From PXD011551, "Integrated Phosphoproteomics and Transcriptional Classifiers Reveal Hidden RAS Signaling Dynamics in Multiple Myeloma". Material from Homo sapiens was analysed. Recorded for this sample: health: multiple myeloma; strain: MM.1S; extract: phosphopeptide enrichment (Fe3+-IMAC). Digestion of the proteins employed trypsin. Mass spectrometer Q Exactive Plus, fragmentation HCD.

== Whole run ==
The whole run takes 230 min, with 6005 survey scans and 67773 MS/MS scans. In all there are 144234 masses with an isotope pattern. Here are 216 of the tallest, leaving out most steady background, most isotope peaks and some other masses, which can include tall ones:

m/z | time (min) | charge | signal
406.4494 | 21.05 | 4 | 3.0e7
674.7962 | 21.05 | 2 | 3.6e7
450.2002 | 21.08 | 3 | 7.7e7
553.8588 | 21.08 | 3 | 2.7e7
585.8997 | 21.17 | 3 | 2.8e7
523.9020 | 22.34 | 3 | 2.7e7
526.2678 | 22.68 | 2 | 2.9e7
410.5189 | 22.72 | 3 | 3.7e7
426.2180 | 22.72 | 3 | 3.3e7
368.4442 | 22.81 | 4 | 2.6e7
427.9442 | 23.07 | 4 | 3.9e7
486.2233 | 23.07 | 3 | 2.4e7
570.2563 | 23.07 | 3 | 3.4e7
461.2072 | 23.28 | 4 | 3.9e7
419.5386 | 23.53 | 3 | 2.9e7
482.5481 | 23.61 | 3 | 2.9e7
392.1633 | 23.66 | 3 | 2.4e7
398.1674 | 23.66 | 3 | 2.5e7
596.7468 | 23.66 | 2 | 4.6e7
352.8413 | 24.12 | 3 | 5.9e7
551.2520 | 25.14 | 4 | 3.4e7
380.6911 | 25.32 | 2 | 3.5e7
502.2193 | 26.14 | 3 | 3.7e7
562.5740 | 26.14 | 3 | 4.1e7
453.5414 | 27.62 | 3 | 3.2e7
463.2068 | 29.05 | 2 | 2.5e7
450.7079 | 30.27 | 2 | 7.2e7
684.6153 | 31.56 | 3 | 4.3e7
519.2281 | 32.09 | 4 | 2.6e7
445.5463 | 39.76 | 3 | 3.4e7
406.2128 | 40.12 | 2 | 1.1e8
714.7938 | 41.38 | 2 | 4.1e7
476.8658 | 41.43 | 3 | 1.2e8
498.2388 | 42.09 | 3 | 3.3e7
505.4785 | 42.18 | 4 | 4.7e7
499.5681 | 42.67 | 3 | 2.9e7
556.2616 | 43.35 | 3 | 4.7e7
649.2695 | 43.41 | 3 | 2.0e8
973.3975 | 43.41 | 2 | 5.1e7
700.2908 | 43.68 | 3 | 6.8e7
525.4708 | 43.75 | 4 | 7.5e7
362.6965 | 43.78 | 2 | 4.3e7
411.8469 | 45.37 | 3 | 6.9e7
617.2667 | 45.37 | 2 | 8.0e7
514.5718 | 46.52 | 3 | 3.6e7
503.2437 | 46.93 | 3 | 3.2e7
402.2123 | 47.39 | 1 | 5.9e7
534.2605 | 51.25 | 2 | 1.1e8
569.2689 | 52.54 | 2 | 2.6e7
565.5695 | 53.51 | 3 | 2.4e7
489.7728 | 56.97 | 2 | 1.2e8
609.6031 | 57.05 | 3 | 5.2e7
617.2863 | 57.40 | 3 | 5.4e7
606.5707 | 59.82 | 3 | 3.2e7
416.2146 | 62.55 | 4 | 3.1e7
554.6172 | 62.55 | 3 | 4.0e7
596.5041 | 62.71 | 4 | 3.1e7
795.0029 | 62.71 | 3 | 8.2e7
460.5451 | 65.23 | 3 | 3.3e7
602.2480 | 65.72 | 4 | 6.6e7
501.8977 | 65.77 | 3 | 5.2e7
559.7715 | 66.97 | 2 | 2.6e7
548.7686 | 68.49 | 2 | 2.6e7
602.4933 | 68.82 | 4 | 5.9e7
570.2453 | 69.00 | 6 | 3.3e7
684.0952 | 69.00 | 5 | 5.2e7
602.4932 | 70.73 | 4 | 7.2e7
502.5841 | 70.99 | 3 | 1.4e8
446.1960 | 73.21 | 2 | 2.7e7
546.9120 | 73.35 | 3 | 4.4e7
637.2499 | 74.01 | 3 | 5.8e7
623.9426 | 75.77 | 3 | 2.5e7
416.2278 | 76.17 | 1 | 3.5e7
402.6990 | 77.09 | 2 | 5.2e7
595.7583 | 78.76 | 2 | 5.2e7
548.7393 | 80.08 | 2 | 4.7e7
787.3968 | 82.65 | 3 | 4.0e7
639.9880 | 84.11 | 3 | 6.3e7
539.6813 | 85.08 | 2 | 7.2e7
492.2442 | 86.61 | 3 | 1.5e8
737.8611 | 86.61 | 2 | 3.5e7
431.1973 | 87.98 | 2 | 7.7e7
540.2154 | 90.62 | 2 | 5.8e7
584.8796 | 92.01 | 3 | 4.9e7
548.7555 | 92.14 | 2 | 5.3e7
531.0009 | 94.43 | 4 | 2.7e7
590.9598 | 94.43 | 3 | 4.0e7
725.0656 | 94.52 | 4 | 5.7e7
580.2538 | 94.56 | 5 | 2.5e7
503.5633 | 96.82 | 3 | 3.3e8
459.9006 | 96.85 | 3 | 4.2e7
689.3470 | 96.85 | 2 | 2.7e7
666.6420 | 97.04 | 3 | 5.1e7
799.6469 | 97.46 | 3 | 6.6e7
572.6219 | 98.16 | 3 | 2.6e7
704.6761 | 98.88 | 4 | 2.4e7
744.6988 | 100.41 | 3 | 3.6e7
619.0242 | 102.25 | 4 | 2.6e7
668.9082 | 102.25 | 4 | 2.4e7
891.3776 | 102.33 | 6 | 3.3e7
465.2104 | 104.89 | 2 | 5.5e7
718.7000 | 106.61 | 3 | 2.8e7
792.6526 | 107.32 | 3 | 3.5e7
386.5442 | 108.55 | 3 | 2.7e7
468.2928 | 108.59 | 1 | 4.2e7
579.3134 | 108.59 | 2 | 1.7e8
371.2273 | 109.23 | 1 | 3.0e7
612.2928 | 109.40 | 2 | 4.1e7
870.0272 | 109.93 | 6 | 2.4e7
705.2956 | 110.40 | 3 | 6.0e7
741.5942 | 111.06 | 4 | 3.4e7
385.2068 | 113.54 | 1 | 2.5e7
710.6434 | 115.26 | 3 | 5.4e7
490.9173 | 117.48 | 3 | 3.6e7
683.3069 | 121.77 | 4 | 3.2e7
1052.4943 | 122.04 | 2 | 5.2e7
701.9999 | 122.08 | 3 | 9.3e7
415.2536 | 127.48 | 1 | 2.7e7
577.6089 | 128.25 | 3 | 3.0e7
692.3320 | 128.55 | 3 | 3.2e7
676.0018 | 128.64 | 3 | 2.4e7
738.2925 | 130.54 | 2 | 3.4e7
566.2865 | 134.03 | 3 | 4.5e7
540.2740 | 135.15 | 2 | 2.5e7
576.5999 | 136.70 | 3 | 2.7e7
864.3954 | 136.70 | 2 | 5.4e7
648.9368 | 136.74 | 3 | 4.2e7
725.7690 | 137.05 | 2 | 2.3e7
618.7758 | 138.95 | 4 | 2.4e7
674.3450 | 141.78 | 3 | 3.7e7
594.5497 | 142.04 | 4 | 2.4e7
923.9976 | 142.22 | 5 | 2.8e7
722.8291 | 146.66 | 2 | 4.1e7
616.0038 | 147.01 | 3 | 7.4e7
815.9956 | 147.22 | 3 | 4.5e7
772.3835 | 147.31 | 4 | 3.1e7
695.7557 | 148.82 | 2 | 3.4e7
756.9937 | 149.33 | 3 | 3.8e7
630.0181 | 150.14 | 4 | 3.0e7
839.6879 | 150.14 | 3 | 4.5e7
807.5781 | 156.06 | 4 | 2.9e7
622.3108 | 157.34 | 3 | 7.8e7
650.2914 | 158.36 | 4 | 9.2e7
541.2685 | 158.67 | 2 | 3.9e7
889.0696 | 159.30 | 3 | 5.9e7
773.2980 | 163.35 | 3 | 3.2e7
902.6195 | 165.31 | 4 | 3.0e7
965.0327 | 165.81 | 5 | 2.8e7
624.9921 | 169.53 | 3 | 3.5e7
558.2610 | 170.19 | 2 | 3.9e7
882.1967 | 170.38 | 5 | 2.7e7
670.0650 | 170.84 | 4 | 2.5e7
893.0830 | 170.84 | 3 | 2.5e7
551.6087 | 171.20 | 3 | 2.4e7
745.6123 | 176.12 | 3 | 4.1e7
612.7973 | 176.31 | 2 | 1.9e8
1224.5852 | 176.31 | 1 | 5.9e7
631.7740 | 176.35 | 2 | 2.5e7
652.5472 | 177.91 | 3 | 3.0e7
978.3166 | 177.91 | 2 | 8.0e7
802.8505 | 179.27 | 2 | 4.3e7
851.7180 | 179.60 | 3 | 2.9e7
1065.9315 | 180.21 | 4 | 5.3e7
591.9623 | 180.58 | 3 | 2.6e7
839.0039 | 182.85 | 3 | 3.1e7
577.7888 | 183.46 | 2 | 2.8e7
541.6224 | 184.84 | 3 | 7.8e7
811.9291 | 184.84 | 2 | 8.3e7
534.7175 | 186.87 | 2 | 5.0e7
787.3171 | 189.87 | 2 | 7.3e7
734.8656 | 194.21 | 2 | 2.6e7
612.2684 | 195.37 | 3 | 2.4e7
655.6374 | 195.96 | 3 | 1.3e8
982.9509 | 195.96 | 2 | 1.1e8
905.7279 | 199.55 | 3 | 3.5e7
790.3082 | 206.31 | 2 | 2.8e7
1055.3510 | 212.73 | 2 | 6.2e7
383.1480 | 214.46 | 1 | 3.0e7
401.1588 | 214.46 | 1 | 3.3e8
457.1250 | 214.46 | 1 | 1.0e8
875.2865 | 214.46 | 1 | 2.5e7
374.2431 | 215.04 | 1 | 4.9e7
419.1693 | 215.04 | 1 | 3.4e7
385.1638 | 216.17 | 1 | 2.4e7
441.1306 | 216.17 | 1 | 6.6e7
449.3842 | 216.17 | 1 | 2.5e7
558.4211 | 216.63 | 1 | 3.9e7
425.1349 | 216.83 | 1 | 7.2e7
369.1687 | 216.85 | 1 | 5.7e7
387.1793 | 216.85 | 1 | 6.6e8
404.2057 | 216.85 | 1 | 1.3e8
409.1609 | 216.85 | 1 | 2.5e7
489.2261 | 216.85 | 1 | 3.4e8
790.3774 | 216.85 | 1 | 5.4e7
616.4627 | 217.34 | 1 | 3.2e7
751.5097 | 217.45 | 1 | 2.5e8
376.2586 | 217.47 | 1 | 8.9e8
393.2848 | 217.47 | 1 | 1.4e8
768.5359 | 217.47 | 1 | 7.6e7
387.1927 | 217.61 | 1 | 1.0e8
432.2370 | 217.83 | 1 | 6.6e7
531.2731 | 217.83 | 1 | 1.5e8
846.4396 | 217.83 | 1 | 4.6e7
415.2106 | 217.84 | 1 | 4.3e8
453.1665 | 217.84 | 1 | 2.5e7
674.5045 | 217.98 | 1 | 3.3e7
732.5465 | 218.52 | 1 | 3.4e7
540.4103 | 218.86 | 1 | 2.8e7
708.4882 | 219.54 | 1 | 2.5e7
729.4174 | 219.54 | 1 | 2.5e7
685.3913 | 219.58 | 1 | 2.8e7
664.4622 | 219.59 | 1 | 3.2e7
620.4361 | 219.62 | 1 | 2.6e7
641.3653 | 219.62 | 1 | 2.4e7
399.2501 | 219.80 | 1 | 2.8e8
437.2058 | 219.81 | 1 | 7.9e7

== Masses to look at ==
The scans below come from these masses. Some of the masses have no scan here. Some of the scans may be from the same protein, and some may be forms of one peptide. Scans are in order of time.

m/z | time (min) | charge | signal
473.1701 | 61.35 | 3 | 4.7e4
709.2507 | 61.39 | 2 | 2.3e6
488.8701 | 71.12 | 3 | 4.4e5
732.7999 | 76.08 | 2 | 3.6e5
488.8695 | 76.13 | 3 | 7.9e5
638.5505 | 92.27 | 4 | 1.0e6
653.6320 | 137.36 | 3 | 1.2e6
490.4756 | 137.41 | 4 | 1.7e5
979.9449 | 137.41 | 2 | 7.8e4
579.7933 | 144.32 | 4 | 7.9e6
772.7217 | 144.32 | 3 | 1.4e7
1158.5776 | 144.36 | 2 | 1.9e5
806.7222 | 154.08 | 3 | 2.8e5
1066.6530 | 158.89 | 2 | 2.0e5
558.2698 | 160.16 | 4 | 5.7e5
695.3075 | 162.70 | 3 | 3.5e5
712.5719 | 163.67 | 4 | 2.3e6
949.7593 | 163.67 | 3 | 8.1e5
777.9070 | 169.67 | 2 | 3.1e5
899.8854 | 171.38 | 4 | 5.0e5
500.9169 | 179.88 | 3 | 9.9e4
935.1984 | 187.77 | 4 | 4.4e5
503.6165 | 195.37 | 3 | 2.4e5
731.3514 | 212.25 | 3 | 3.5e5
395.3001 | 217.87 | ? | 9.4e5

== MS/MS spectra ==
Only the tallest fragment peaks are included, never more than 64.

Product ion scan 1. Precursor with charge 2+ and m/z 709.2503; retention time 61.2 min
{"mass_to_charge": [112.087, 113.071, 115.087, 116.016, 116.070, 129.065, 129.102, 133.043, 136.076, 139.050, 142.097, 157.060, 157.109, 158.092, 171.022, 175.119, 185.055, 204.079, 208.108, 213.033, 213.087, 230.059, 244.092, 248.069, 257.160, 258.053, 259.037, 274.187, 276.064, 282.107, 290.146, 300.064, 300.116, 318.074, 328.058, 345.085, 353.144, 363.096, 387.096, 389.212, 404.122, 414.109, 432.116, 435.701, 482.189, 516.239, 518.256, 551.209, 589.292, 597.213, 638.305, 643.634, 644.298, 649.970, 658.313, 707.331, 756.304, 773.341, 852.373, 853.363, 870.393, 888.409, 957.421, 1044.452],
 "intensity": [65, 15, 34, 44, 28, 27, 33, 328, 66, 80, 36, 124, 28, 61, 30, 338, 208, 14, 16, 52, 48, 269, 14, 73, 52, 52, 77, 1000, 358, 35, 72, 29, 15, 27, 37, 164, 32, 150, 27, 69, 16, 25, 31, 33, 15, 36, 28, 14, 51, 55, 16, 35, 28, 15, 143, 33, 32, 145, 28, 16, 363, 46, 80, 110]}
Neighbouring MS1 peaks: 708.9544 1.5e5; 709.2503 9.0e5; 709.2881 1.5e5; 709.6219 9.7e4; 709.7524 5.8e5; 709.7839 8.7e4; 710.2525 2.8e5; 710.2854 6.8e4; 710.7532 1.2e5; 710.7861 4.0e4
Sequence: C[+57.0215]DSSPDS[+79.9663]AEDVR
P(correct): 0.99
Fragment annotation:
* 175.12 = y1 +R
* 274.19 = y2 +V
* 389.21 = y3 +D
* 518.26 = y4 +E
* 589.29 = y5 +A
* 276.06 = b2 +C[+57.0215]D
* 363.10 = b3 +S
* 157.11 = y1-18
* 158.09 = y1-17
* 257.16 = y2-17
* 658.31 = y6-98
* 773.34 = y7-98
* 870.39 = y8-98
* 435.70 = y8-98^2+
* 957.42 = y9-98
* 1044.45 = y10-98
* 258.05 = b2-18
* 345.09 = b3-18
* 432.12 = b4-18
* 133.04 = a1
* 248.07 = a2
* 213.09 = int(PD)
* 282.11 = int(SPD-18)
* 300.12 = int(SPD)
* 112.09 = imm R-17

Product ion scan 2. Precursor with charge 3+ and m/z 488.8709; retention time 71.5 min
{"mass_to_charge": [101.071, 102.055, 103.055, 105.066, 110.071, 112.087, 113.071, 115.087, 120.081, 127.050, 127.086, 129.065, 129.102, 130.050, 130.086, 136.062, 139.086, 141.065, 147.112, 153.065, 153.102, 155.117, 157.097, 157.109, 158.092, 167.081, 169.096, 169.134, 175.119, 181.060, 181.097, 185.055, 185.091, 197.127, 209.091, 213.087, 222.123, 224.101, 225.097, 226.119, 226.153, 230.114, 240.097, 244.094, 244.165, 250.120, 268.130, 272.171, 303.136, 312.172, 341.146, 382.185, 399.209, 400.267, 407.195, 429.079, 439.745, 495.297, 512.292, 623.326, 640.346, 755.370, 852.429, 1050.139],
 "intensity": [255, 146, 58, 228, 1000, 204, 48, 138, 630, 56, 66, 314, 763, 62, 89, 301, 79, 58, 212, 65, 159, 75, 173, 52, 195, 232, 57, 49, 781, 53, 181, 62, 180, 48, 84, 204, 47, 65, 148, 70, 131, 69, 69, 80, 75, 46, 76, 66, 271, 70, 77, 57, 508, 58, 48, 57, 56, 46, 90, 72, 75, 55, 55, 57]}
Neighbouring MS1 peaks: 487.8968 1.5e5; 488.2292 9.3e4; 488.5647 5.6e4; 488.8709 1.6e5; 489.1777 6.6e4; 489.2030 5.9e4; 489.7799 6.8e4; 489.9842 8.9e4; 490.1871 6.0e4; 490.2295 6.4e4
Sequence: S[+79.9663]C[+57.0215]TPSPDQISHR
P(correct): 0.45
Lower-ranked matches: SC[+57.0215]T[+79.9663]PSPDQISHR, probability 0.40; SC[+57.0215]TPS[+79.9663]PDQISHR, probability 0.15
These differ only in where the modification sits.
Fragment annotation (first sequence):
* 175.12 = y1 +R
* 312.17 = y2 +H
* 399.21 = y3 +S
* 512.29 = y4 +I
* 640.35 = y5 +Q
* 755.37 = y6 +D
* 852.43 = y7 +P
* 429.08 = b3 +S[+79.9663]C[+57.0215]T
* 157.11 = y1-18
* 158.09 = y1-17
* 382.19 = y3-17
* 623.33 = y5-17
* 341.15 = int(PDQ)
* 101.07 = imm Q
* 110.07 = imm H
* 112.09 = imm R-17

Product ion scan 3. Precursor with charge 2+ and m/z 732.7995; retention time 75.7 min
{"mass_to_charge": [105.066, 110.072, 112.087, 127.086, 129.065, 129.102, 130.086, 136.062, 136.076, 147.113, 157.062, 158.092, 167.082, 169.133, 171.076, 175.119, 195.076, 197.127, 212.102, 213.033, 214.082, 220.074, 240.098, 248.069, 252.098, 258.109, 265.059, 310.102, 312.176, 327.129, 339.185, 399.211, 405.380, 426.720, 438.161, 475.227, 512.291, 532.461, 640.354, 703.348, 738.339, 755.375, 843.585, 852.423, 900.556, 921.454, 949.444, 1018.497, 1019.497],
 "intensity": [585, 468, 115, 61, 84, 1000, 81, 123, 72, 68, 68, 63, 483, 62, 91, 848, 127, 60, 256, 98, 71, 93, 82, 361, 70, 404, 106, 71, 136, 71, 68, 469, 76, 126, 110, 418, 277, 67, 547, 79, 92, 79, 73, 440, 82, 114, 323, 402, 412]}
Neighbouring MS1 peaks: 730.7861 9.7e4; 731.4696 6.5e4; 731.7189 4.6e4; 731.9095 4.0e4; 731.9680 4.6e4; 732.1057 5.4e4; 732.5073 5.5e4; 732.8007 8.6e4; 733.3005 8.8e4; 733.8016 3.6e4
Sequence: SC[+57.0215]TPS[+79.9663]PDQISHR
P(correct): 0.99
Fragment annotation:
* 175.12 = y1 +R
* 312.18 = y2 +H
* 399.21 = y3 +S
* 512.29 = y4 +I
* 640.35 = y5 +Q
* 755.38 = y6 +D
* 852.42 = y7 +P
* 426.72 = y7^2+
* 248.07 = b2 +SC[+57.0215]
* 158.09 = y1-17
* 738.34 = y6-17
* 921.45 = y8-98
* 1018.50 = y9-98
* 220.07 = a2
* 265.06 = int(PS[+79.9663])
* 110.07 = imm H
* 112.09 = imm R-17
* 1019.50 = y9-98 isotope

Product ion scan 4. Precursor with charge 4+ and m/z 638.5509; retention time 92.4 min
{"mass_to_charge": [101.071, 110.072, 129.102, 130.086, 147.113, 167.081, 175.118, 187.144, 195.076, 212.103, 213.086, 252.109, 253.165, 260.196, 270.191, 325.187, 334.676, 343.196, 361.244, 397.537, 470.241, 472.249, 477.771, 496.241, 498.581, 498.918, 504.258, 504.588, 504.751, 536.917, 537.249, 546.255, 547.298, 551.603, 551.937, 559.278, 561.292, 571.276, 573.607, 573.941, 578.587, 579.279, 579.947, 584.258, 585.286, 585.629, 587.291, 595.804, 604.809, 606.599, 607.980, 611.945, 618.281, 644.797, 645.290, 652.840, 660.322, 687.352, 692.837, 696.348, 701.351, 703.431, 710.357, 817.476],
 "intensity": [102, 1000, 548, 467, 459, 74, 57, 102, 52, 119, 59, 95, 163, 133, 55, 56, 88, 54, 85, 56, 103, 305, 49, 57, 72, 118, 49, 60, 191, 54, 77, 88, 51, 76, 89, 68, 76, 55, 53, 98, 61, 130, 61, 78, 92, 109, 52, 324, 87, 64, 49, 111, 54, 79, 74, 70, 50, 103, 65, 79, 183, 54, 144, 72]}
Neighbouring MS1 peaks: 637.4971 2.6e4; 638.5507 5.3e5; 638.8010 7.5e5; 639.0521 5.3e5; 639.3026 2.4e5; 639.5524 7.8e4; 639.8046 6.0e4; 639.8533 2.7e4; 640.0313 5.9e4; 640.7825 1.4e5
Sequence: LRSDSHSRS[+79.9663]LS[+79.9663]PNHNTLQTLK
P(correct): 0.80
Lower-ranked matches: LRSDSHS[+79.9663]RSLS[+79.9663]PNHNTLQTLK, probability 0.15
These differ only in where the modification sits.
Fragment annotation (first sequence):
* 147.11 = y1 +K
* 260.20 = y2 +L
* 361.24 = y3 +T
* 703.43 = y6 +TLQ
* 817.48 = y7 +N
* 477.77 = y8^2+ +H
* 270.19 = b2 +LR
* 472.25 = b4 +SD
* 559.28 = b5 +S
* 696.35 = b6 +H
* 470.24 = b8^2+ +SR
* 129.10 = y1-18
* 130.09 = y1-17
* 253.17 = b2-17
* 504.75 = b9-98^2+
* 561.29 = b10-98^2+
* 644.80 = b11-98^2+
* 212.10 = int(PN)
* 252.11 = int(NH)
* 325.19 = int(TLQ-18)
* 343.20 = int(TLQ)
* 101.07 = imm Q
* 110.07 = imm H

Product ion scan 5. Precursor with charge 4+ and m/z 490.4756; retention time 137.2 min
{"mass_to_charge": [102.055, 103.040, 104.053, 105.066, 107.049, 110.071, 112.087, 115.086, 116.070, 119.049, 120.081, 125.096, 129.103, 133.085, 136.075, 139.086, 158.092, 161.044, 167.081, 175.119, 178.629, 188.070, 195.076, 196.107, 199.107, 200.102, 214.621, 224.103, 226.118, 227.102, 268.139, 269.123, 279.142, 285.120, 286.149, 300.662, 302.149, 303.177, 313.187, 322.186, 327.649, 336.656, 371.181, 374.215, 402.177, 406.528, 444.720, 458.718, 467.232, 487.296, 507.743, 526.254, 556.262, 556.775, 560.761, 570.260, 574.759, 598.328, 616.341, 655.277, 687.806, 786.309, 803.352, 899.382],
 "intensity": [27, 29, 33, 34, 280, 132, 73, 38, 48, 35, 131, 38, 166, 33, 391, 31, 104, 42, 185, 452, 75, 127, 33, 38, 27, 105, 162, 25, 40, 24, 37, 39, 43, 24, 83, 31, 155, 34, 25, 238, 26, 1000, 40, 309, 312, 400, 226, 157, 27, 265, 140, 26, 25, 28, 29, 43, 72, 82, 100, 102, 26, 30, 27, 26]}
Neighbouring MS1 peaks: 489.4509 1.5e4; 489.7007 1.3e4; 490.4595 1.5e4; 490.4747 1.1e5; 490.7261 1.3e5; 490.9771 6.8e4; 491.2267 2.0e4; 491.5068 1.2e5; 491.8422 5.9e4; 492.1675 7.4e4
Sequence: RRDEDMLYS[+79.9663]PELAQR
P(correct): 0.99
Fragment annotation:
* 175.12 = y1 +R
* 303.18 = y2 +Q
* 374.22 = y3 +A
* 487.30 = y4 +L
* 616.34 = y5 +E
* 214.62 = b3^2+ +RRD
* 279.14 = b4^2+ +E
* 336.66 = b5^2+ +D
* 803.35 = b6 +M
* 402.18 = b6^2+
* 458.72 = b7^2+ +L
* 158.09 = y1-17
* 286.15 = y2-17
* 598.33 = y5-18
* 570.26 = y9-17^2+
* 655.28 = b5-17
* 327.65 = b5-18^2+
* 574.76 = b9-98^2+
* 687.81 = b11-98^2+
* 199.11 = int(PE-28)
* 200.10 = int(AQ)
* 227.10 = int(PE)
* 313.19 = int(LAQ)
* 102.06 = imm E
* 104.05 = imm M
* 112.09 = imm R-17
* 136.08 = imm Y

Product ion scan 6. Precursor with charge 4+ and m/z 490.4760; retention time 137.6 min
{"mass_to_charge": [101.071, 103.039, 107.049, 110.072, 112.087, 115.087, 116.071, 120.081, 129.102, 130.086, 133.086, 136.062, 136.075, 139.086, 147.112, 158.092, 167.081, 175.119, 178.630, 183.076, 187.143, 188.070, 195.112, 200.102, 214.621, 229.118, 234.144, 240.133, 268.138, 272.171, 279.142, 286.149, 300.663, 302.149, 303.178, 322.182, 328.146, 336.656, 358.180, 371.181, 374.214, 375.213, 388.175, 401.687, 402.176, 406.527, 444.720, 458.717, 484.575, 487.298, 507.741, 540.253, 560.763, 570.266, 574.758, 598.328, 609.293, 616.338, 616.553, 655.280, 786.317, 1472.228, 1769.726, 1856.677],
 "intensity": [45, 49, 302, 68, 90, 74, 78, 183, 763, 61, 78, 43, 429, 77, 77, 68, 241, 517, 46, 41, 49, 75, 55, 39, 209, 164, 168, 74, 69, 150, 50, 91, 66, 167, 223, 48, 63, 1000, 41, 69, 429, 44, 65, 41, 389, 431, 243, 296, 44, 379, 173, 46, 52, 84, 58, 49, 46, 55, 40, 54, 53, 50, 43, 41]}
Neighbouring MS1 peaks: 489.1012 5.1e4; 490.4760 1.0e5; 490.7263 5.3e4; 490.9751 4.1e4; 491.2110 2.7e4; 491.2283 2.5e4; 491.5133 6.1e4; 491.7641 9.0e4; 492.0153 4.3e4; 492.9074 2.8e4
Same precursor as scan 5 and at about the same time. The peaks in common include that scan's b5^2+, b6^2+, b7^2+, y1, y2, y3, y4 and y5.
Sequence: RRDEDMLYS[+79.9663]PELAQR
P(correct): 0.98
Fragment annotation:
* 175.12 = y1 +R
* 303.18 = y2 +Q
* 374.21 = y3 +A
* 487.30 = y4 +L
* 616.34 = y5 +E
* 214.62 = b3^2+ +RRD
* 279.14 = b4^2+ +E
* 336.66 = b5^2+ +D
* 402.18 = b6^2+ +M
* 458.72 = b7^2+ +L
* 540.25 = b8^2+ +Y
* 158.09 = y1-17
* 286.15 = y2-17
* 598.33 = y5-18
* 655.28 = b5-17
* 328.15 = b5-17^2+
* 786.32 = b6-17
* 574.76 = b9-98^2+
* 200.10 = int(AQ)
* 101.07 = imm Q
* 112.09 = imm R-17
* 136.08 = imm Y

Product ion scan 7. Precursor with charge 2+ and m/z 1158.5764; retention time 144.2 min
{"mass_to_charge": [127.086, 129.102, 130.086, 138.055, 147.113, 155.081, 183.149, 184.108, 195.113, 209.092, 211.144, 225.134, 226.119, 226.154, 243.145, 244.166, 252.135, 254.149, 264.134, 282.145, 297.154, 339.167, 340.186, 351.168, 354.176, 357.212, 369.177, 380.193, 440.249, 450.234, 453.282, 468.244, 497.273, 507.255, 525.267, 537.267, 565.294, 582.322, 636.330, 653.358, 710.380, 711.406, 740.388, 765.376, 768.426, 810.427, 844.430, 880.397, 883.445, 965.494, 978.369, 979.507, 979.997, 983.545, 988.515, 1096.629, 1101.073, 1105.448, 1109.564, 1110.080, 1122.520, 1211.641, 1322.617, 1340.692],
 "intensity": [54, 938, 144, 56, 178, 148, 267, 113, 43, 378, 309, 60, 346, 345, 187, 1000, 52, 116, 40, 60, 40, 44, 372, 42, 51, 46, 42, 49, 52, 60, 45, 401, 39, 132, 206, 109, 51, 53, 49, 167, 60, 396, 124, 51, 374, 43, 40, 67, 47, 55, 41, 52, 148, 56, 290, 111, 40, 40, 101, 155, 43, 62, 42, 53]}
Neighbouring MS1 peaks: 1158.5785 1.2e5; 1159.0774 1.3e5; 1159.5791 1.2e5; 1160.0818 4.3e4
Sequence: NKPLEQS[+79.9663]VEDLSKGPPSSVPK
P(correct): 0.99
Fragment annotation:
* 147.11 = y1 +K
* 244.17 = y2 +P
* 711.41 = y7
* 768.43 = y8 +G
* 983.55 = y10 +SK
* 1096.63 = y11 +L
* 1211.64 = y12 +D
* 1340.69 = y13 +E
* 243.15 = b2 +NK
* 453.28 = b4 +PL
* 582.32 = b5 +E
* 710.38 = b6 +Q
* 129.10 = y1-18
* 130.09 = y1-17
* 226.15 = y2-18
* 883.45 = y17-98^2+
* 988.52 = y19-98^2+
* 225.13 = b2-18
* 226.12 = b2-17
* 565.29 = b5-17
* 1122.52 = b10-98
* 252.14 = int(GPP)
* 264.13 = int(PPS-18)
* 282.15 = int(PPS)
* 339.17 = int(GPPS)
* 340.19 = int(PLE)
* 369.18 = int(PPSS)
* 468.24 = int(PLEQ)

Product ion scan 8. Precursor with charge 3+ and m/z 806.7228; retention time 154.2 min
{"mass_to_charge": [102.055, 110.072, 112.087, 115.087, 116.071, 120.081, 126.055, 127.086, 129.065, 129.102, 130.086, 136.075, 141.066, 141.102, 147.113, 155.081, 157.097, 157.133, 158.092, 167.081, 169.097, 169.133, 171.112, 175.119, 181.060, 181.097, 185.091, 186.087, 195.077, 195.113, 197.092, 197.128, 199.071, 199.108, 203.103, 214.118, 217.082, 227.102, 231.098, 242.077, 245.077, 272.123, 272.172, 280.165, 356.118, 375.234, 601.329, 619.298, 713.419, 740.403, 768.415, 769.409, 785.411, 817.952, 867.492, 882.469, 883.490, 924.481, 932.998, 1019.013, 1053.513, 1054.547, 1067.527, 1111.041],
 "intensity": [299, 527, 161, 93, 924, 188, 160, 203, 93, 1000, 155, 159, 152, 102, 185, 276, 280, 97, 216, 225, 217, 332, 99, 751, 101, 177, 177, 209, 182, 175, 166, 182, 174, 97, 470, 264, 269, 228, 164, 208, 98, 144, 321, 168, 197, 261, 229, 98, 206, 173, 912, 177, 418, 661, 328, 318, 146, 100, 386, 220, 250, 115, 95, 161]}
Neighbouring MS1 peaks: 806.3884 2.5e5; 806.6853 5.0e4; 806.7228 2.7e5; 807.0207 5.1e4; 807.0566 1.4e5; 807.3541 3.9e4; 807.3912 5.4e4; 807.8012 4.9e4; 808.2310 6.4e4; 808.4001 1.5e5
Sequence: VNS[+79.9663]GDTEVGSSLLRHPSPELSR isolated at M+1
P(correct): 0.90
Fragment annotation:
* 175.12 = y1 +R
* 375.23 = y3 +LS
* 601.33 = y5 +PE
* 785.41 = y7 +PS
* 768.42 = y14^2+
* 817.95 = y15^2+ +V
* 882.47 = y16^2+ +E
* 933.00 = y17^2+ +T
* 1019.01 = y19^2+ +GD
* 214.12 = b2 +VN
* 158.09 = y1-17
* 924.48 = y17-17^2+
* 197.09 = b2-17
* 102.06 = imm E
* 110.07 = imm H
* 112.09 = imm R-17

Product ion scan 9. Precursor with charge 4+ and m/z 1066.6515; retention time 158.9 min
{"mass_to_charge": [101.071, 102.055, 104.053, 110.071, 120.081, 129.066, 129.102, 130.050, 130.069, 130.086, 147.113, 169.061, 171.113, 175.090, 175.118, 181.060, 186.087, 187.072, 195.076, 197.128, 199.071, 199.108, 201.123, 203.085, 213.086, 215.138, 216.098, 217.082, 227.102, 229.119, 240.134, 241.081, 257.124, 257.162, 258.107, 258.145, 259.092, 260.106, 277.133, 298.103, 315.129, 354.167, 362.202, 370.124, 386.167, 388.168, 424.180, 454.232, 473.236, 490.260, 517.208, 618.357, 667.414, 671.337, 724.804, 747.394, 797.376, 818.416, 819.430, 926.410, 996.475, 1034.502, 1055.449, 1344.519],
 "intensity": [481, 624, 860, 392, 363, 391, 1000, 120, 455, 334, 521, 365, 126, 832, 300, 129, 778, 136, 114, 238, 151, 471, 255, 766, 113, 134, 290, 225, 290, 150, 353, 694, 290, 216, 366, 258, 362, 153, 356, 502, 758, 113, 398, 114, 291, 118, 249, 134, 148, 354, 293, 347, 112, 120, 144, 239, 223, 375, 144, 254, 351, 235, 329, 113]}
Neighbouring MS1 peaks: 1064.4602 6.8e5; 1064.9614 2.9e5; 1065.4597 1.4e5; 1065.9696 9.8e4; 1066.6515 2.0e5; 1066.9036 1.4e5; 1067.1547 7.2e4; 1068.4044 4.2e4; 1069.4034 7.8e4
Sequence: MAGQEIPEEGREVEEFS[+79.9663]EDDDEDDS[+79.9663]DDSEAEKQSQK isolated at M+1
P(correct): 0.75
Lower-ranked matches: MAGQEIPEEGREVEEFS[+79.9663]EDDDEDDSDDS[+79.9663]EAEKQSQK isolated at M+1, probability 0.10; something unlisted, probability 0.15
These differ only in where the modification sits.
Fragment annotation (first sequence):
* 147.11 = y1 +K
* 362.20 = y3 +SQ
* 490.26 = y4 +Q
* 618.36 = y5 +K
* 747.39 = y6 +E
* 1034.50 = y9 +SEA
* 203.09 = b2 +MA
* 260.11 = b3 +G
* 388.17 = b4 +Q
* 517.21 = b5 +E
* 129.10 = y1-18
* 130.09 = y1-17
* 257.16 = y2-18
* 258.15 = y2-17
* 473.24 = y4-17
* 724.80 = y13-98^2+
* 175.09 = a2
* 257.12 = int(AGQ)
* 315.13 = int(GQE)
* 386.17 = int(AGQE)
* 101.07 = imm Q
* 102.06 = imm E
* 104.05 = imm M
* 120.08 = imm F

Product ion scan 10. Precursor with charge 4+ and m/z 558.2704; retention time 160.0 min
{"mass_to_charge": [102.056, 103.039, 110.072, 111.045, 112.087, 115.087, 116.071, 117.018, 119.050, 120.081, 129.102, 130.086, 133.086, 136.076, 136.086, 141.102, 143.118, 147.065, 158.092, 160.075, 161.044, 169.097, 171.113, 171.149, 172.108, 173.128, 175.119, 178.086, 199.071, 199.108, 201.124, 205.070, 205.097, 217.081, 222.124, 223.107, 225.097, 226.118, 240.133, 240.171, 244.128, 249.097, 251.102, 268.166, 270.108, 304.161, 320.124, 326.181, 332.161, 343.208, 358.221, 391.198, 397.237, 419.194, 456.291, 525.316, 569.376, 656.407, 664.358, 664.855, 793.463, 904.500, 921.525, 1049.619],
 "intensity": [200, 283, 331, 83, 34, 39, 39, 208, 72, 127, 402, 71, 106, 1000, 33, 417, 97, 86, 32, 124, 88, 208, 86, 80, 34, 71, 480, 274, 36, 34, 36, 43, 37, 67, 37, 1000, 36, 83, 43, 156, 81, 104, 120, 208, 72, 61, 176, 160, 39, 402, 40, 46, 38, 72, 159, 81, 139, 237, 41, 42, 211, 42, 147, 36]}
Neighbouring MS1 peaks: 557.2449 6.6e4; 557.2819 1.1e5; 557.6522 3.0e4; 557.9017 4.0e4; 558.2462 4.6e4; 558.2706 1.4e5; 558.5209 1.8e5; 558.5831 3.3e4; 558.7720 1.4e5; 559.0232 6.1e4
Sequence: SYS[+79.9663]VVASEYDKQHSILPAR
P(correct): 0.70
Lower-ranked matches: SYSVVAS[+79.9663]EYDKQHSILPAR, probability 0.25
These differ only in where the modification sits.
Fragment annotation (first sequence):
* 175.12 = y1 +R
* 343.21 = y3 +PA
* 172.11 = y3^2+
* 456.29 = y4 +L
* 569.38 = y5 +I
* 656.41 = y6 +S
* 793.46 = y7 +H
* 397.24 = y7^2+
* 921.53 = y8 +Q
* 1049.62 = y9 +K
* 525.32 = y9^2+
* 664.36 = y11^2+ +YD
* 251.10 = b2 +SY
* 158.09 = y1-17
* 326.18 = y3-17
* 904.50 = y8-17
* 320.12 = b3-98
* 419.19 = b4-98
* 223.11 = a2
* 141.10 = int(PA-28)
* 143.12 = int(VA-28)
* 169.10 = int(PA)
* 171.11 = int(VA)
* 173.13 = int(SI-28)
* 199.07 = int(SE-18)
* 201.12 = int(SI)
* 217.08 = int(SE)
* 225.10 = int(HS)
* 244.13 = int(DK)
* 102.06 = imm E
* 110.07 = imm H
* 112.09 = imm R-17
* 136.08 = imm Y
* 664.86 = y11^2+ isotope

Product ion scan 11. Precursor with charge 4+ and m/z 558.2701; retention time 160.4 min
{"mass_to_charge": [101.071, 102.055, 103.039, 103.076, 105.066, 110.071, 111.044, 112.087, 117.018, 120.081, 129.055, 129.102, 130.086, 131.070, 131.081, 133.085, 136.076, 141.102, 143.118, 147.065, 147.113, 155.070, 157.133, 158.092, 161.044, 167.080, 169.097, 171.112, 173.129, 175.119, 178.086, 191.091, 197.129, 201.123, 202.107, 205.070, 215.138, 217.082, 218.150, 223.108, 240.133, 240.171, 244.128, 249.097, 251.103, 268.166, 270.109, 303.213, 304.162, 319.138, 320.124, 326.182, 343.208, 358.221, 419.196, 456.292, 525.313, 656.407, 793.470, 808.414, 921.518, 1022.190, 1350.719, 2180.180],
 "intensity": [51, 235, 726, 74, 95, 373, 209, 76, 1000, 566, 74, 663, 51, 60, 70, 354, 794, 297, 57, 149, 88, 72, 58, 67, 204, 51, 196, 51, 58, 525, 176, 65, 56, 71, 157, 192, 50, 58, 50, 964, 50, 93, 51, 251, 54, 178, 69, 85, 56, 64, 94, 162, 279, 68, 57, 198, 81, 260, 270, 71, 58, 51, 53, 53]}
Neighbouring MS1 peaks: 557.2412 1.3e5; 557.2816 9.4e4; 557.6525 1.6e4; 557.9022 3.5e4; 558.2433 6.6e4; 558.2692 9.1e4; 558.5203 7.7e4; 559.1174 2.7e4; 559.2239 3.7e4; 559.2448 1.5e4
Sequence: SYS[+79.9663]VVASEYDKQHSILPAR
P(correct): 0.50
Lower-ranked matches: SYSVVAS[+79.9663]EYDKQHSILPAR, probability 0.30; SYSVVASEY[+79.9663]DKQHSILPAR, probability 0.15
These differ only in where the modification sits.
Fragment annotation (first sequence):
* 175.12 = y1 +R
* 343.21 = y3 +PA
* 456.29 = y4 +L
* 656.41 = y6 +SI
* 793.47 = y7 +H
* 921.52 = y8 +Q
* 525.31 = y9^2+ +K
* 251.10 = b2 +SY
* 158.09 = y1-17
* 326.18 = y3-17
* 320.12 = b3-98
* 419.20 = b4-98
* 223.11 = a2
* 101.07 = imm Q
* 102.06 = imm E
* 110.07 = imm H
* 112.09 = imm R-17
* 136.08 = imm Y

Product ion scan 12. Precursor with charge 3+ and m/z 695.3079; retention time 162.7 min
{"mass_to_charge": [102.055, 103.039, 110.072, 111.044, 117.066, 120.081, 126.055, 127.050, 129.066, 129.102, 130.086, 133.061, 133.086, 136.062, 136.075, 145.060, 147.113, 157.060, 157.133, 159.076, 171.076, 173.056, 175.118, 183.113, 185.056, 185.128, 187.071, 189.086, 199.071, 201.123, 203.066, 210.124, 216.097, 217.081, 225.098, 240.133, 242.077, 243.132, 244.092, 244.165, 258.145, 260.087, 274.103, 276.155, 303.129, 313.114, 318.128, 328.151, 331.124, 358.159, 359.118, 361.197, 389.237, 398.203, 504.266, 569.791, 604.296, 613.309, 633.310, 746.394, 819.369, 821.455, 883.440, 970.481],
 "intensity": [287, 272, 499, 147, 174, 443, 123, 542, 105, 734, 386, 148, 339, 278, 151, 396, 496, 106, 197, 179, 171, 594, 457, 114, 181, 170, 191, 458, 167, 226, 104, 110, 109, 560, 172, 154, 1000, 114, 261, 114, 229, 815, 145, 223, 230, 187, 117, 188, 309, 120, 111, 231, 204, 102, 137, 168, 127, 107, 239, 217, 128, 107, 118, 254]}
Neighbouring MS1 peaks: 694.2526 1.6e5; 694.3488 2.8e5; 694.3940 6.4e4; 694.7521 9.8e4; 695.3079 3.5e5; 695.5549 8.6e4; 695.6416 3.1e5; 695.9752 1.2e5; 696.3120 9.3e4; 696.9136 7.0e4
Sequence: GSDALSETSS[+79.9663]VSHIEDLEK
P(correct): 0.85
Lower-ranked matches: GSDALSETS[+79.9663]SVSHIEDLEK, probability 0.10
These differ only in where the modification sits.
Fragment annotation (first sequence):
* 147.11 = y1 +K
* 276.16 = y2 +E
* 389.24 = y3 +L
* 504.27 = y4 +D
* 633.31 = y5 +E
* 746.39 = y6 +I
* 970.48 = y8 +SH
* 145.06 = b2 +GS
* 260.09 = b3 +D
* 331.12 = b4 +A
* 129.10 = y1-18
* 130.09 = y1-17
* 258.15 = y2-18
* 569.79 = y10-98^2+
* 613.31 = y11-98^2+
* 127.05 = b2-18
* 242.08 = b3-18
* 313.11 = b4-18
* 117.07 = a2
* 303.13 = a4
* 157.13 = int(AL-28)
* 159.08 = int(DA-28)
* 171.08 = int(TS-18)
* 183.11 = int(LS-18)
* 185.06 = int(SD-18)
* 185.13 = int(AL)
* 187.07 = int(DA)
* 189.09 = int(TS)
* 199.07 = int(SE-18)
* 201.12 = int(LS)
* 203.07 = int(SD)
* 217.08 = int(SE)
* 225.10 = int(SH)
* 243.13 = int(IE)
* 274.10 = int(SDA)
* 318.13 = int(SET)
* 358.16 = int(IED)
* 102.06 = imm E
* 110.07 = imm H

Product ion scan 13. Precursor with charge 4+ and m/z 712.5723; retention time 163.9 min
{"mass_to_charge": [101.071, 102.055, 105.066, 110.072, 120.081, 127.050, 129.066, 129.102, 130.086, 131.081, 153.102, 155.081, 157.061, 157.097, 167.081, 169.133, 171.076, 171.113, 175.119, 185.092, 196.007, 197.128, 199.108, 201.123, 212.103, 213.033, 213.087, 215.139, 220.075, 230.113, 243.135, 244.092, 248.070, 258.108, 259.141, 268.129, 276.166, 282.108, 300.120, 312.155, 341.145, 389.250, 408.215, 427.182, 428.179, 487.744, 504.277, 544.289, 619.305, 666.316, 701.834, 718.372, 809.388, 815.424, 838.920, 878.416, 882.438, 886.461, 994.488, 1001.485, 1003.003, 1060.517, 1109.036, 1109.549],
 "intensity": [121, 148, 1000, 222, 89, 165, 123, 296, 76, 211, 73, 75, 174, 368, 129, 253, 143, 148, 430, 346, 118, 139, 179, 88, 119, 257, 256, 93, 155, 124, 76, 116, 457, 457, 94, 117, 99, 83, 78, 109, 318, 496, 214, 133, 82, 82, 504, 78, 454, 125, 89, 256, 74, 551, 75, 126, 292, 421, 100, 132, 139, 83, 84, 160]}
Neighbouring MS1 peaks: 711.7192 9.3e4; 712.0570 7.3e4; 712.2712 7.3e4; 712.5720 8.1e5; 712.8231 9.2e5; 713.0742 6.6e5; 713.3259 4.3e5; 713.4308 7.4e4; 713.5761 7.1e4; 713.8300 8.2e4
Sequence: SC[+57.0215]TPSPDQISHRAS[+79.9663]LEDAPVDDLTR
P(correct): 0.90
Lower-ranked matches: SC[+57.0215]TPSPDQIS[+79.9663]HRASLEDAPVDDLTR, probability 0.10
These differ only in where the modification sits.
Fragment annotation (first sequence):
* 175.12 = y1 +R
* 276.17 = y2 +T
* 389.25 = y3 +L
* 504.28 = y4 +D
* 619.31 = y5 +D
* 718.37 = y6 +V
* 815.42 = y7 +P
* 408.22 = y7^2+
* 886.46 = y8 +A
* 1001.49 = y9 +D
* 248.07 = b2 +SC[+57.0215]
* 259.14 = y2-17
* 838.92 = y15-98^2+
* 882.44 = y16-98^2+
* 1003.00 = y18-98^2+
* 1060.52 = y19-98^2+
* 220.08 = a2
* 157.10 = int(PS-28)
* 167.08 = int(PS-18)
* 169.13 = int(PV-28)
* 171.11 = int(TP-28)
* 185.09 = int(PS)
* 197.13 = int(PV)
* 199.11 = int(TP)
* 201.12 = int(IS)
* 213.09 = int(PD)
* 215.14 = int(LT)
* 243.14 = int(LE)
* 244.09 = int(DQ)
* 282.11 = int(SPD-18)
* 300.12 = int(SPD)
* 312.16 = int(PVD)
* 341.15 = int(PDQ)
* 427.18 = int(PVDD)
* 428.18 = int(SPDQ)
* 101.07 = imm Q
* 102.06 = imm E
* 110.07 = imm H

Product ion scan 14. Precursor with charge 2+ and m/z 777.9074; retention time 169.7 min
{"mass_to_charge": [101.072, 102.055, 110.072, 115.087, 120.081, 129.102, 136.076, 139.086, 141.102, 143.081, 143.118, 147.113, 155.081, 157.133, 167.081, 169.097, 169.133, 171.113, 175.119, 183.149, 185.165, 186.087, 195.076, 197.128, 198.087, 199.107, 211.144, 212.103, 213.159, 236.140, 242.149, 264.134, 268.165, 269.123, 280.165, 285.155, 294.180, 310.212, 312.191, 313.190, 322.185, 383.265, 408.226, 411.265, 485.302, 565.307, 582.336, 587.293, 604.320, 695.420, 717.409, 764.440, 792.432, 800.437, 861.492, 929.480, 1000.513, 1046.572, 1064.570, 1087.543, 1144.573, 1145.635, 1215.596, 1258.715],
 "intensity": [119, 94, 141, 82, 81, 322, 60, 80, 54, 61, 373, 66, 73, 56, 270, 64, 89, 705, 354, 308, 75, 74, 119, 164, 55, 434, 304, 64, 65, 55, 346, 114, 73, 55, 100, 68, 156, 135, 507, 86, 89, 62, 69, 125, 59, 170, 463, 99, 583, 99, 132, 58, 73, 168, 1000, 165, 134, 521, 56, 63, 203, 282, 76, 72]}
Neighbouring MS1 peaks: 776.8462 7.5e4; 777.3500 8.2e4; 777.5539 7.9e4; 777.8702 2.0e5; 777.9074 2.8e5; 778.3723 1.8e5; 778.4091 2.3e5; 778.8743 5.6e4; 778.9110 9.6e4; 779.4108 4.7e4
Sequence: TPIVGQPS[+79.9663]IPGGPVR
P(correct): 0.99
Fragment annotation:
* 175.12 = y1 +R
* 582.34 = y6
* 695.42 = y7 +I
* 199.11 = b2 +TP
* 312.19 = b3 +I
* 411.27 = b4 +V
* 565.31 = y6-17
* 764.44 = y8-98
* 861.49 = y9-98
* 1046.57 = y11-98
* 1145.64 = y12-98
* 1258.72 = y13-98
* 294.18 = b3-18
* 171.11 = a2
* 383.27 = a4
* 155.08 = int(PG)
* 169.13 = int(PV-28)
* 183.15 = int(PI-28)
* 185.17 = int(IV-28)
* 186.09 = int(GQ)
* 197.13 = int(PV)
* 211.14 = int(PI)
* 212.10 = int(PGG)
* 213.16 = int(IV)
* 268.17 = int(IPG)
* 285.16 = int(VGQ)
* 310.21 = int(PIV)
* 408.23 = int(PGGPV)
* 101.07 = imm Q

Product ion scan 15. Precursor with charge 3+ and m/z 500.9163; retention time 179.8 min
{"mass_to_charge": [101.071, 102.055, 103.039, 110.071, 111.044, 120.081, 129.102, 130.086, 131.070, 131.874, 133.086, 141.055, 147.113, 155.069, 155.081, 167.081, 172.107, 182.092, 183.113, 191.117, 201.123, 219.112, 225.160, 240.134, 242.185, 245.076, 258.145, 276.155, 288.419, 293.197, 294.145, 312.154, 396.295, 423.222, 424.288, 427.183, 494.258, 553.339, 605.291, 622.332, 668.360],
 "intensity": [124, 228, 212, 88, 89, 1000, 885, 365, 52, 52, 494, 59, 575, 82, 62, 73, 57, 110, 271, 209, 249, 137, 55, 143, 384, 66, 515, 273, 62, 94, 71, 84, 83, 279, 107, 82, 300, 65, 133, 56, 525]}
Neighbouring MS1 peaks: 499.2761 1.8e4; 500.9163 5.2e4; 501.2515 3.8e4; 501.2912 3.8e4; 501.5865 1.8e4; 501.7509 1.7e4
Sequence: KIS[+79.9663]LEDIQAFEK
P(correct): 0.99
Fragment annotation:
* 147.11 = y1 +K
* 276.16 = y2 +E
* 423.22 = y3 +F
* 494.26 = y4 +A
* 242.19 = b2 +KI
* 129.10 = y1-18
* 130.09 = y1-17
* 258.15 = y2-18
* 605.29 = y5-17
* 225.16 = b2-17
* 424.29 = b4-98
* 553.34 = b5-98
* 668.36 = b6-98
* 191.12 = int(AF-28)
* 219.11 = int(AF)
* 245.08 = int(ED)
* 101.07 = imm Q
* 102.06 = imm E
* 120.08 = imm F

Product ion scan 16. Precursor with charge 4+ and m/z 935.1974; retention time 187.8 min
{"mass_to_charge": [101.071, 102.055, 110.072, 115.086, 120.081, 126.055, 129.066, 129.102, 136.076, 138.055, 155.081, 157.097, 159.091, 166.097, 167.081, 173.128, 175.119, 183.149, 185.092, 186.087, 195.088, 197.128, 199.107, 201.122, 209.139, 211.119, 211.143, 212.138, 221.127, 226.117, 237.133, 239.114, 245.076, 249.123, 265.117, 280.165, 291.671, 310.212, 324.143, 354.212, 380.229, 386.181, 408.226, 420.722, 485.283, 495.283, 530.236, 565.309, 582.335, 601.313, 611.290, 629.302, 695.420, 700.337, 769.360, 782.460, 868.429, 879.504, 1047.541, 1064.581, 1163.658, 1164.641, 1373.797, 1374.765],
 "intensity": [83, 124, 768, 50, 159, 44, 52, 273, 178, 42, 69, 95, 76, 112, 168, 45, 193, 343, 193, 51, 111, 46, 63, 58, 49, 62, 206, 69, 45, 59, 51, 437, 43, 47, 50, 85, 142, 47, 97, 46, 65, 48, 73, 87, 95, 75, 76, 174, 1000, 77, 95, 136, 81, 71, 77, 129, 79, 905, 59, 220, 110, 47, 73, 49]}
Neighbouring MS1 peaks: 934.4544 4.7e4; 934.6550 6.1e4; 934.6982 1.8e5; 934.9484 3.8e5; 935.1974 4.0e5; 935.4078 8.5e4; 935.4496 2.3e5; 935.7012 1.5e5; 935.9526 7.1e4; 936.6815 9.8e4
Sequence: HTFSGVAS[+79.9663]VESSSGEAFHVGKT[+79.9663]PIVGQPSIPGGPVR isolated at M+2
P(correct): 0.20
Lower-ranked matches: HTFSGVAS[+79.9663]VES[+79.9663]SSGEAFHVGKTPIVGQPSIPGGPVR isolated at M+2, probability 0.15; HTFSGVAS[+79.9663]VESS[+79.9663]SGEAFHVGKTPIVGQPSIPGGPVR isolated at M+2, probability 0.10; HTFSGVAS[+79.9663]VESSS[+79.9663]GEAFHVGKTPIVGQPSIPGGPVR isolated at M+2, probability 0.10; something unlisted, probability 0.45
These differ only in where the modification sits.
Fragment annotation (first sequence):
* 175.12 = y1 +R
* 485.28 = y5
* 582.34 = y6 +P
* 291.67 = y6^2+
* 695.42 = y7 +I
* 782.46 = y8 +S
* 879.50 = y9 +P
* 1064.58 = y11 +GQ
* 1163.66 = y12 +V
* 1373.80 = y14 +PI
* 239.11 = b2 +HT
* 386.18 = b3 +F
* 530.24 = b5 +SG
* 629.30 = b6 +V
* 700.34 = b7 +A
* 354.21 = y3-17
* 565.31 = y6-17
* 495.28 = y10-18^2+
* 611.29 = b6-18
* 769.36 = b8-98
* 868.43 = b9-98
* 211.12 = a2
* 601.31 = a6
* 129.10 = int(GV-28)
* 155.08 = int(PG)
* 157.10 = int(GV)
* 167.08 = int(PS-18)
* 173.13 = int(SI-28)
* 183.15 = int(PI-28)
* 185.09 = int(PS)
* 186.09 = int(GQ)
* 197.13 = int(PV)
* 201.12 = int(SI)
* 209.14 = int(HV-28)
* 211.14 = int(PI)
* 221.13 = int(TF-28)
* 226.12 = int(QP)
* 237.13 = int(HV)
* 249.12 = int(TF)
* 310.21 = int(PIV)
* 408.23 = int(PGGPV)
* 101.07 = imm Q
* 102.06 = imm E
* 110.07 = imm H
* 120.08 = imm F

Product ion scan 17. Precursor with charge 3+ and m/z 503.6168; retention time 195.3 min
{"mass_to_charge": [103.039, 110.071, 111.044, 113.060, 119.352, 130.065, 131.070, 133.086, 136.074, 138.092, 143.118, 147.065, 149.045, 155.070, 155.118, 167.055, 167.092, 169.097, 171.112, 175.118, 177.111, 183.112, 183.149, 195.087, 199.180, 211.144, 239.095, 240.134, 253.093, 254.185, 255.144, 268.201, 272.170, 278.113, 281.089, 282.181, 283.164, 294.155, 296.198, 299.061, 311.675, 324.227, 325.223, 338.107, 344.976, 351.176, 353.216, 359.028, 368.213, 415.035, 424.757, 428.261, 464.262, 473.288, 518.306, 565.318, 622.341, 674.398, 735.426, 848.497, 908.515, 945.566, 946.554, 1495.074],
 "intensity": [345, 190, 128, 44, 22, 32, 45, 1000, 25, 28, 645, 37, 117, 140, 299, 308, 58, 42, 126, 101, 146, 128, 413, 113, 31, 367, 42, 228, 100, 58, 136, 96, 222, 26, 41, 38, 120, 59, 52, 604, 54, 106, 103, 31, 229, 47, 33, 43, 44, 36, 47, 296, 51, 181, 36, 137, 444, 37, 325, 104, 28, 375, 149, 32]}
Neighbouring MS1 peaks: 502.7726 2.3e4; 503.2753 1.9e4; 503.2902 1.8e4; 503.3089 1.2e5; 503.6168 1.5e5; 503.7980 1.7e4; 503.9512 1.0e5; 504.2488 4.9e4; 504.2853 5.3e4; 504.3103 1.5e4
Sequence: AVS[+79.9663]ILPLLGHGVPR
P(correct): 0.99
Fragment annotation:
* 175.12 = y1 +R
* 272.17 = y2 +P
* 428.26 = y4 +GV
* 565.32 = y5 +H
* 283.16 = y5^2+
* 622.34 = y6 +G
* 311.68 = y6^2+
* 735.43 = y7 +L
* 368.21 = y7^2+
* 848.50 = y8 +L
* 424.76 = y8^2+
* 945.57 = y9 +P
* 473.29 = y9^2+
* 171.11 = b2 +AV
* 338.11 = b3 +S[+79.9663]
* 255.14 = y2-17
* 240.13 = b3-98
* 353.22 = b4-98
* 143.12 = a2
* 294.16 = int(HGV)
* 324.23 = int(ILP)
* 351.18 = int(GHGV)
* 518.31 = int(PLLGH)
* 110.07 = imm H

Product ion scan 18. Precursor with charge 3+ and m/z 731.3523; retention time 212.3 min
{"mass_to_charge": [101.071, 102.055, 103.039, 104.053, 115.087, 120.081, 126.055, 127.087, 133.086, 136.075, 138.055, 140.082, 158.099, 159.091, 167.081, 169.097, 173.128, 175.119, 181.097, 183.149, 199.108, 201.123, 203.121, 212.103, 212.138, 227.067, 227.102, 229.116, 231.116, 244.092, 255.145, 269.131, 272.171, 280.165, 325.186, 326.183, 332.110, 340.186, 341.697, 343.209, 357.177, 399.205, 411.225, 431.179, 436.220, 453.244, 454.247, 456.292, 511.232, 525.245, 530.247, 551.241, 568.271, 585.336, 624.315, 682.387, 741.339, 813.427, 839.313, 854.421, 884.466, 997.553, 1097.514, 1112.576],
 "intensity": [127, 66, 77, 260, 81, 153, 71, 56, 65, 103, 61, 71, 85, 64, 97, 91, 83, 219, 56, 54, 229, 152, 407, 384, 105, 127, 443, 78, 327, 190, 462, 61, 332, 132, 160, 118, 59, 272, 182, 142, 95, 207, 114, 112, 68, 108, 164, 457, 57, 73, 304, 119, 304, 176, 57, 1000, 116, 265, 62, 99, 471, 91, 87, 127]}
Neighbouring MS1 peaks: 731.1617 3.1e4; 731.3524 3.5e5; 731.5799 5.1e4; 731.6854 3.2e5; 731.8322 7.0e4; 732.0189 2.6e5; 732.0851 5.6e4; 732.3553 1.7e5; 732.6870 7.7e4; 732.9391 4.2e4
Sequence: MVVS[+79.9663]MPNLQDIAMPELAPR
P(correct): 0.99
Fragment annotation:
* 175.12 = y1 +R
* 272.17 = y2 +P
* 343.21 = y3 +A
* 456.29 = y4 +L
* 585.34 = y5 +E
* 682.39 = y6 +P
* 341.70 = y6^2+
* 813.43 = y7 +M
* 884.47 = y8 +A
* 997.55 = y9 +I
* 1112.58 = y10 +D
* 231.12 = b2 +MV
* 839.31 = b7
* 255.15 = y2-17
* 326.18 = y3-17
* 399.21 = b4-98
* 530.25 = b5-98
* 741.34 = b7-98
* 854.42 = b8-98
* 1097.51 = b10-98
* 203.12 = a2
* 169.10 = int(AP)
* 199.11 = int(PE-28)
* 201.12 = int(DI-28)
* 212.10 = int(PN)
* 227.10 = int(PE)
* 229.12 = int(DI)
* 244.09 = int(QD)
* 325.19 = int(PNL)
* 340.19 = int(PEL)
* 357.18 = int(LQD)
* 411.23 = int(PELA)
* 453.24 = int(PNLQ)
* 568.27 = int(PNLQD)
* 101.07 = imm Q
* 102.06 = imm E
* 104.05 = imm M

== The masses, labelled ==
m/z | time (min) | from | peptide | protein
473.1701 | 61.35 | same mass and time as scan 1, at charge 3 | C[+57.0215]DSSPDS[+79.9663]AEDVR | AHSG of Bos taurus, a contaminant
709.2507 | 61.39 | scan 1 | C[+57.0215]DSSPDS[+79.9663]AEDVR | AHSG of Bos taurus, a contaminant
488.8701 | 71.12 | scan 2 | S[+79.9663]C[+57.0215]TPSPDQISHR (site uncertain) | ZC3HAV1
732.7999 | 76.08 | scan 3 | SC[+57.0215]TPS[+79.9663]PDQISHR | ZC3HAV1
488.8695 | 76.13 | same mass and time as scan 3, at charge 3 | SC[+57.0215]TPS[+79.9663]PDQISHR | ZC3HAV1
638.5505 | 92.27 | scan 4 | LRSDSHSRS[+79.9663]LS[+79.9663]PNHNTLQTLK (site uncertain) | MYCBP2
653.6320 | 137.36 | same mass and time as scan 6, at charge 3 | RRDEDMLYS[+79.9663]PELAQR | WBP11
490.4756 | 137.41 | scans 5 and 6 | RRDEDMLYS[+79.9663]PELAQR | WBP11
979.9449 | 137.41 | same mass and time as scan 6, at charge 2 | RRDEDMLYS[+79.9663]PELAQR | WBP11
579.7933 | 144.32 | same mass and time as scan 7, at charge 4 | NKPLEQS[+79.9663]VEDLSKGPPSSVPK | FMNL1
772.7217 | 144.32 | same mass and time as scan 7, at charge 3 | NKPLEQS[+79.9663]VEDLSKGPPSSVPK | FMNL1
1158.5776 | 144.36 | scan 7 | NKPLEQS[+79.9663]VEDLSKGPPSSVPK | FMNL1
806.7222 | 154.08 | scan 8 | VNS[+79.9663]GDTEVGSSLLRHPSPELSR isolated at M+1 | MYCBP2
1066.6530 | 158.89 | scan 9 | MAGQEIPEEGREVEEFS[+79.9663]EDDDEDDS[+79.9663]DDSEAEKQSQK isolated at M+1 (site uncertain) | WBP11
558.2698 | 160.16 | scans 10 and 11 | SYS[+79.9663]VVASEYDKQHSILPAR (site uncertain) | MYCBP2
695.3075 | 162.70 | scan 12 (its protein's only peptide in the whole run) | GSDALSETSS[+79.9663]VSHIEDLEK (site uncertain) | PDXDC1 (rests on one peptide)
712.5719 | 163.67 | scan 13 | SC[+57.0215]TPSPDQISHRAS[+79.9663]LEDAPVDDLTR (site uncertain) | ZC3HAV1
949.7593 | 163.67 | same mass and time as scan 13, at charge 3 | SC[+57.0215]TPSPDQISHRAS[+79.9663]LEDAPVDDLTR (site uncertain) | ZC3HAV1
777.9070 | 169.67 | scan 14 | TPIVGQPS[+79.9663]IPGGPVR | AHSG of Bos taurus, a contaminant
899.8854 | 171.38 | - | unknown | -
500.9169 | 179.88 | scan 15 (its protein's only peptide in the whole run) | KIS[+79.9663]LEDIQAFEK | DNAJC9 (rests on one peptide)
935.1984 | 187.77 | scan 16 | HTFSGVAS[+79.9663]VESSSGEAFHVGKT[+79.9663]PIVGQPSIPGGPVR isolated at M+2 (only a guess) | AHSG of Bos taurus, a contaminant, if the peptide is right
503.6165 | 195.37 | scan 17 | AVS[+79.9663]ILPLLGHGVPR | WBP11
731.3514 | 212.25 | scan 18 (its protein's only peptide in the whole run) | MVVS[+79.9663]MPNLQDIAMPELAPR | DENND3 (rests on one peptide)
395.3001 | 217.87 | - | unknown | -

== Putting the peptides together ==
- Scans 1 and 14: 2 peptides of Alpha-2-HS-glycoprotein (AHSG, P12763, Bos taurus), a common contaminant. These scans cover residues 132-143 and 334-348 of its 359 residues. Scan 16 may belong here too.
- Scans 2, 3 and 13: 2 peptides of Zinc finger CCCH-type antiviral protein 1 (ZC3HAV1, Q7Z2W4). These scans cover residues 271-295 of its 902 residues.
- Scans 4, 8, 10 and 11: 3 peptides of E3 ubiquitin-protein ligase MYCBP2 (MYCBP2, O75592). These scans cover residues 2779-2799, 3476-3494 and 3503-3524 of its 4678 residues.
- Scans 5, 6, 9 and 17: 3 peptides of WW domain-binding protein 11 (WBP11, Q9Y2W2). These scans cover residues 179-192, 229-243 and 337-372 of its 641 residues.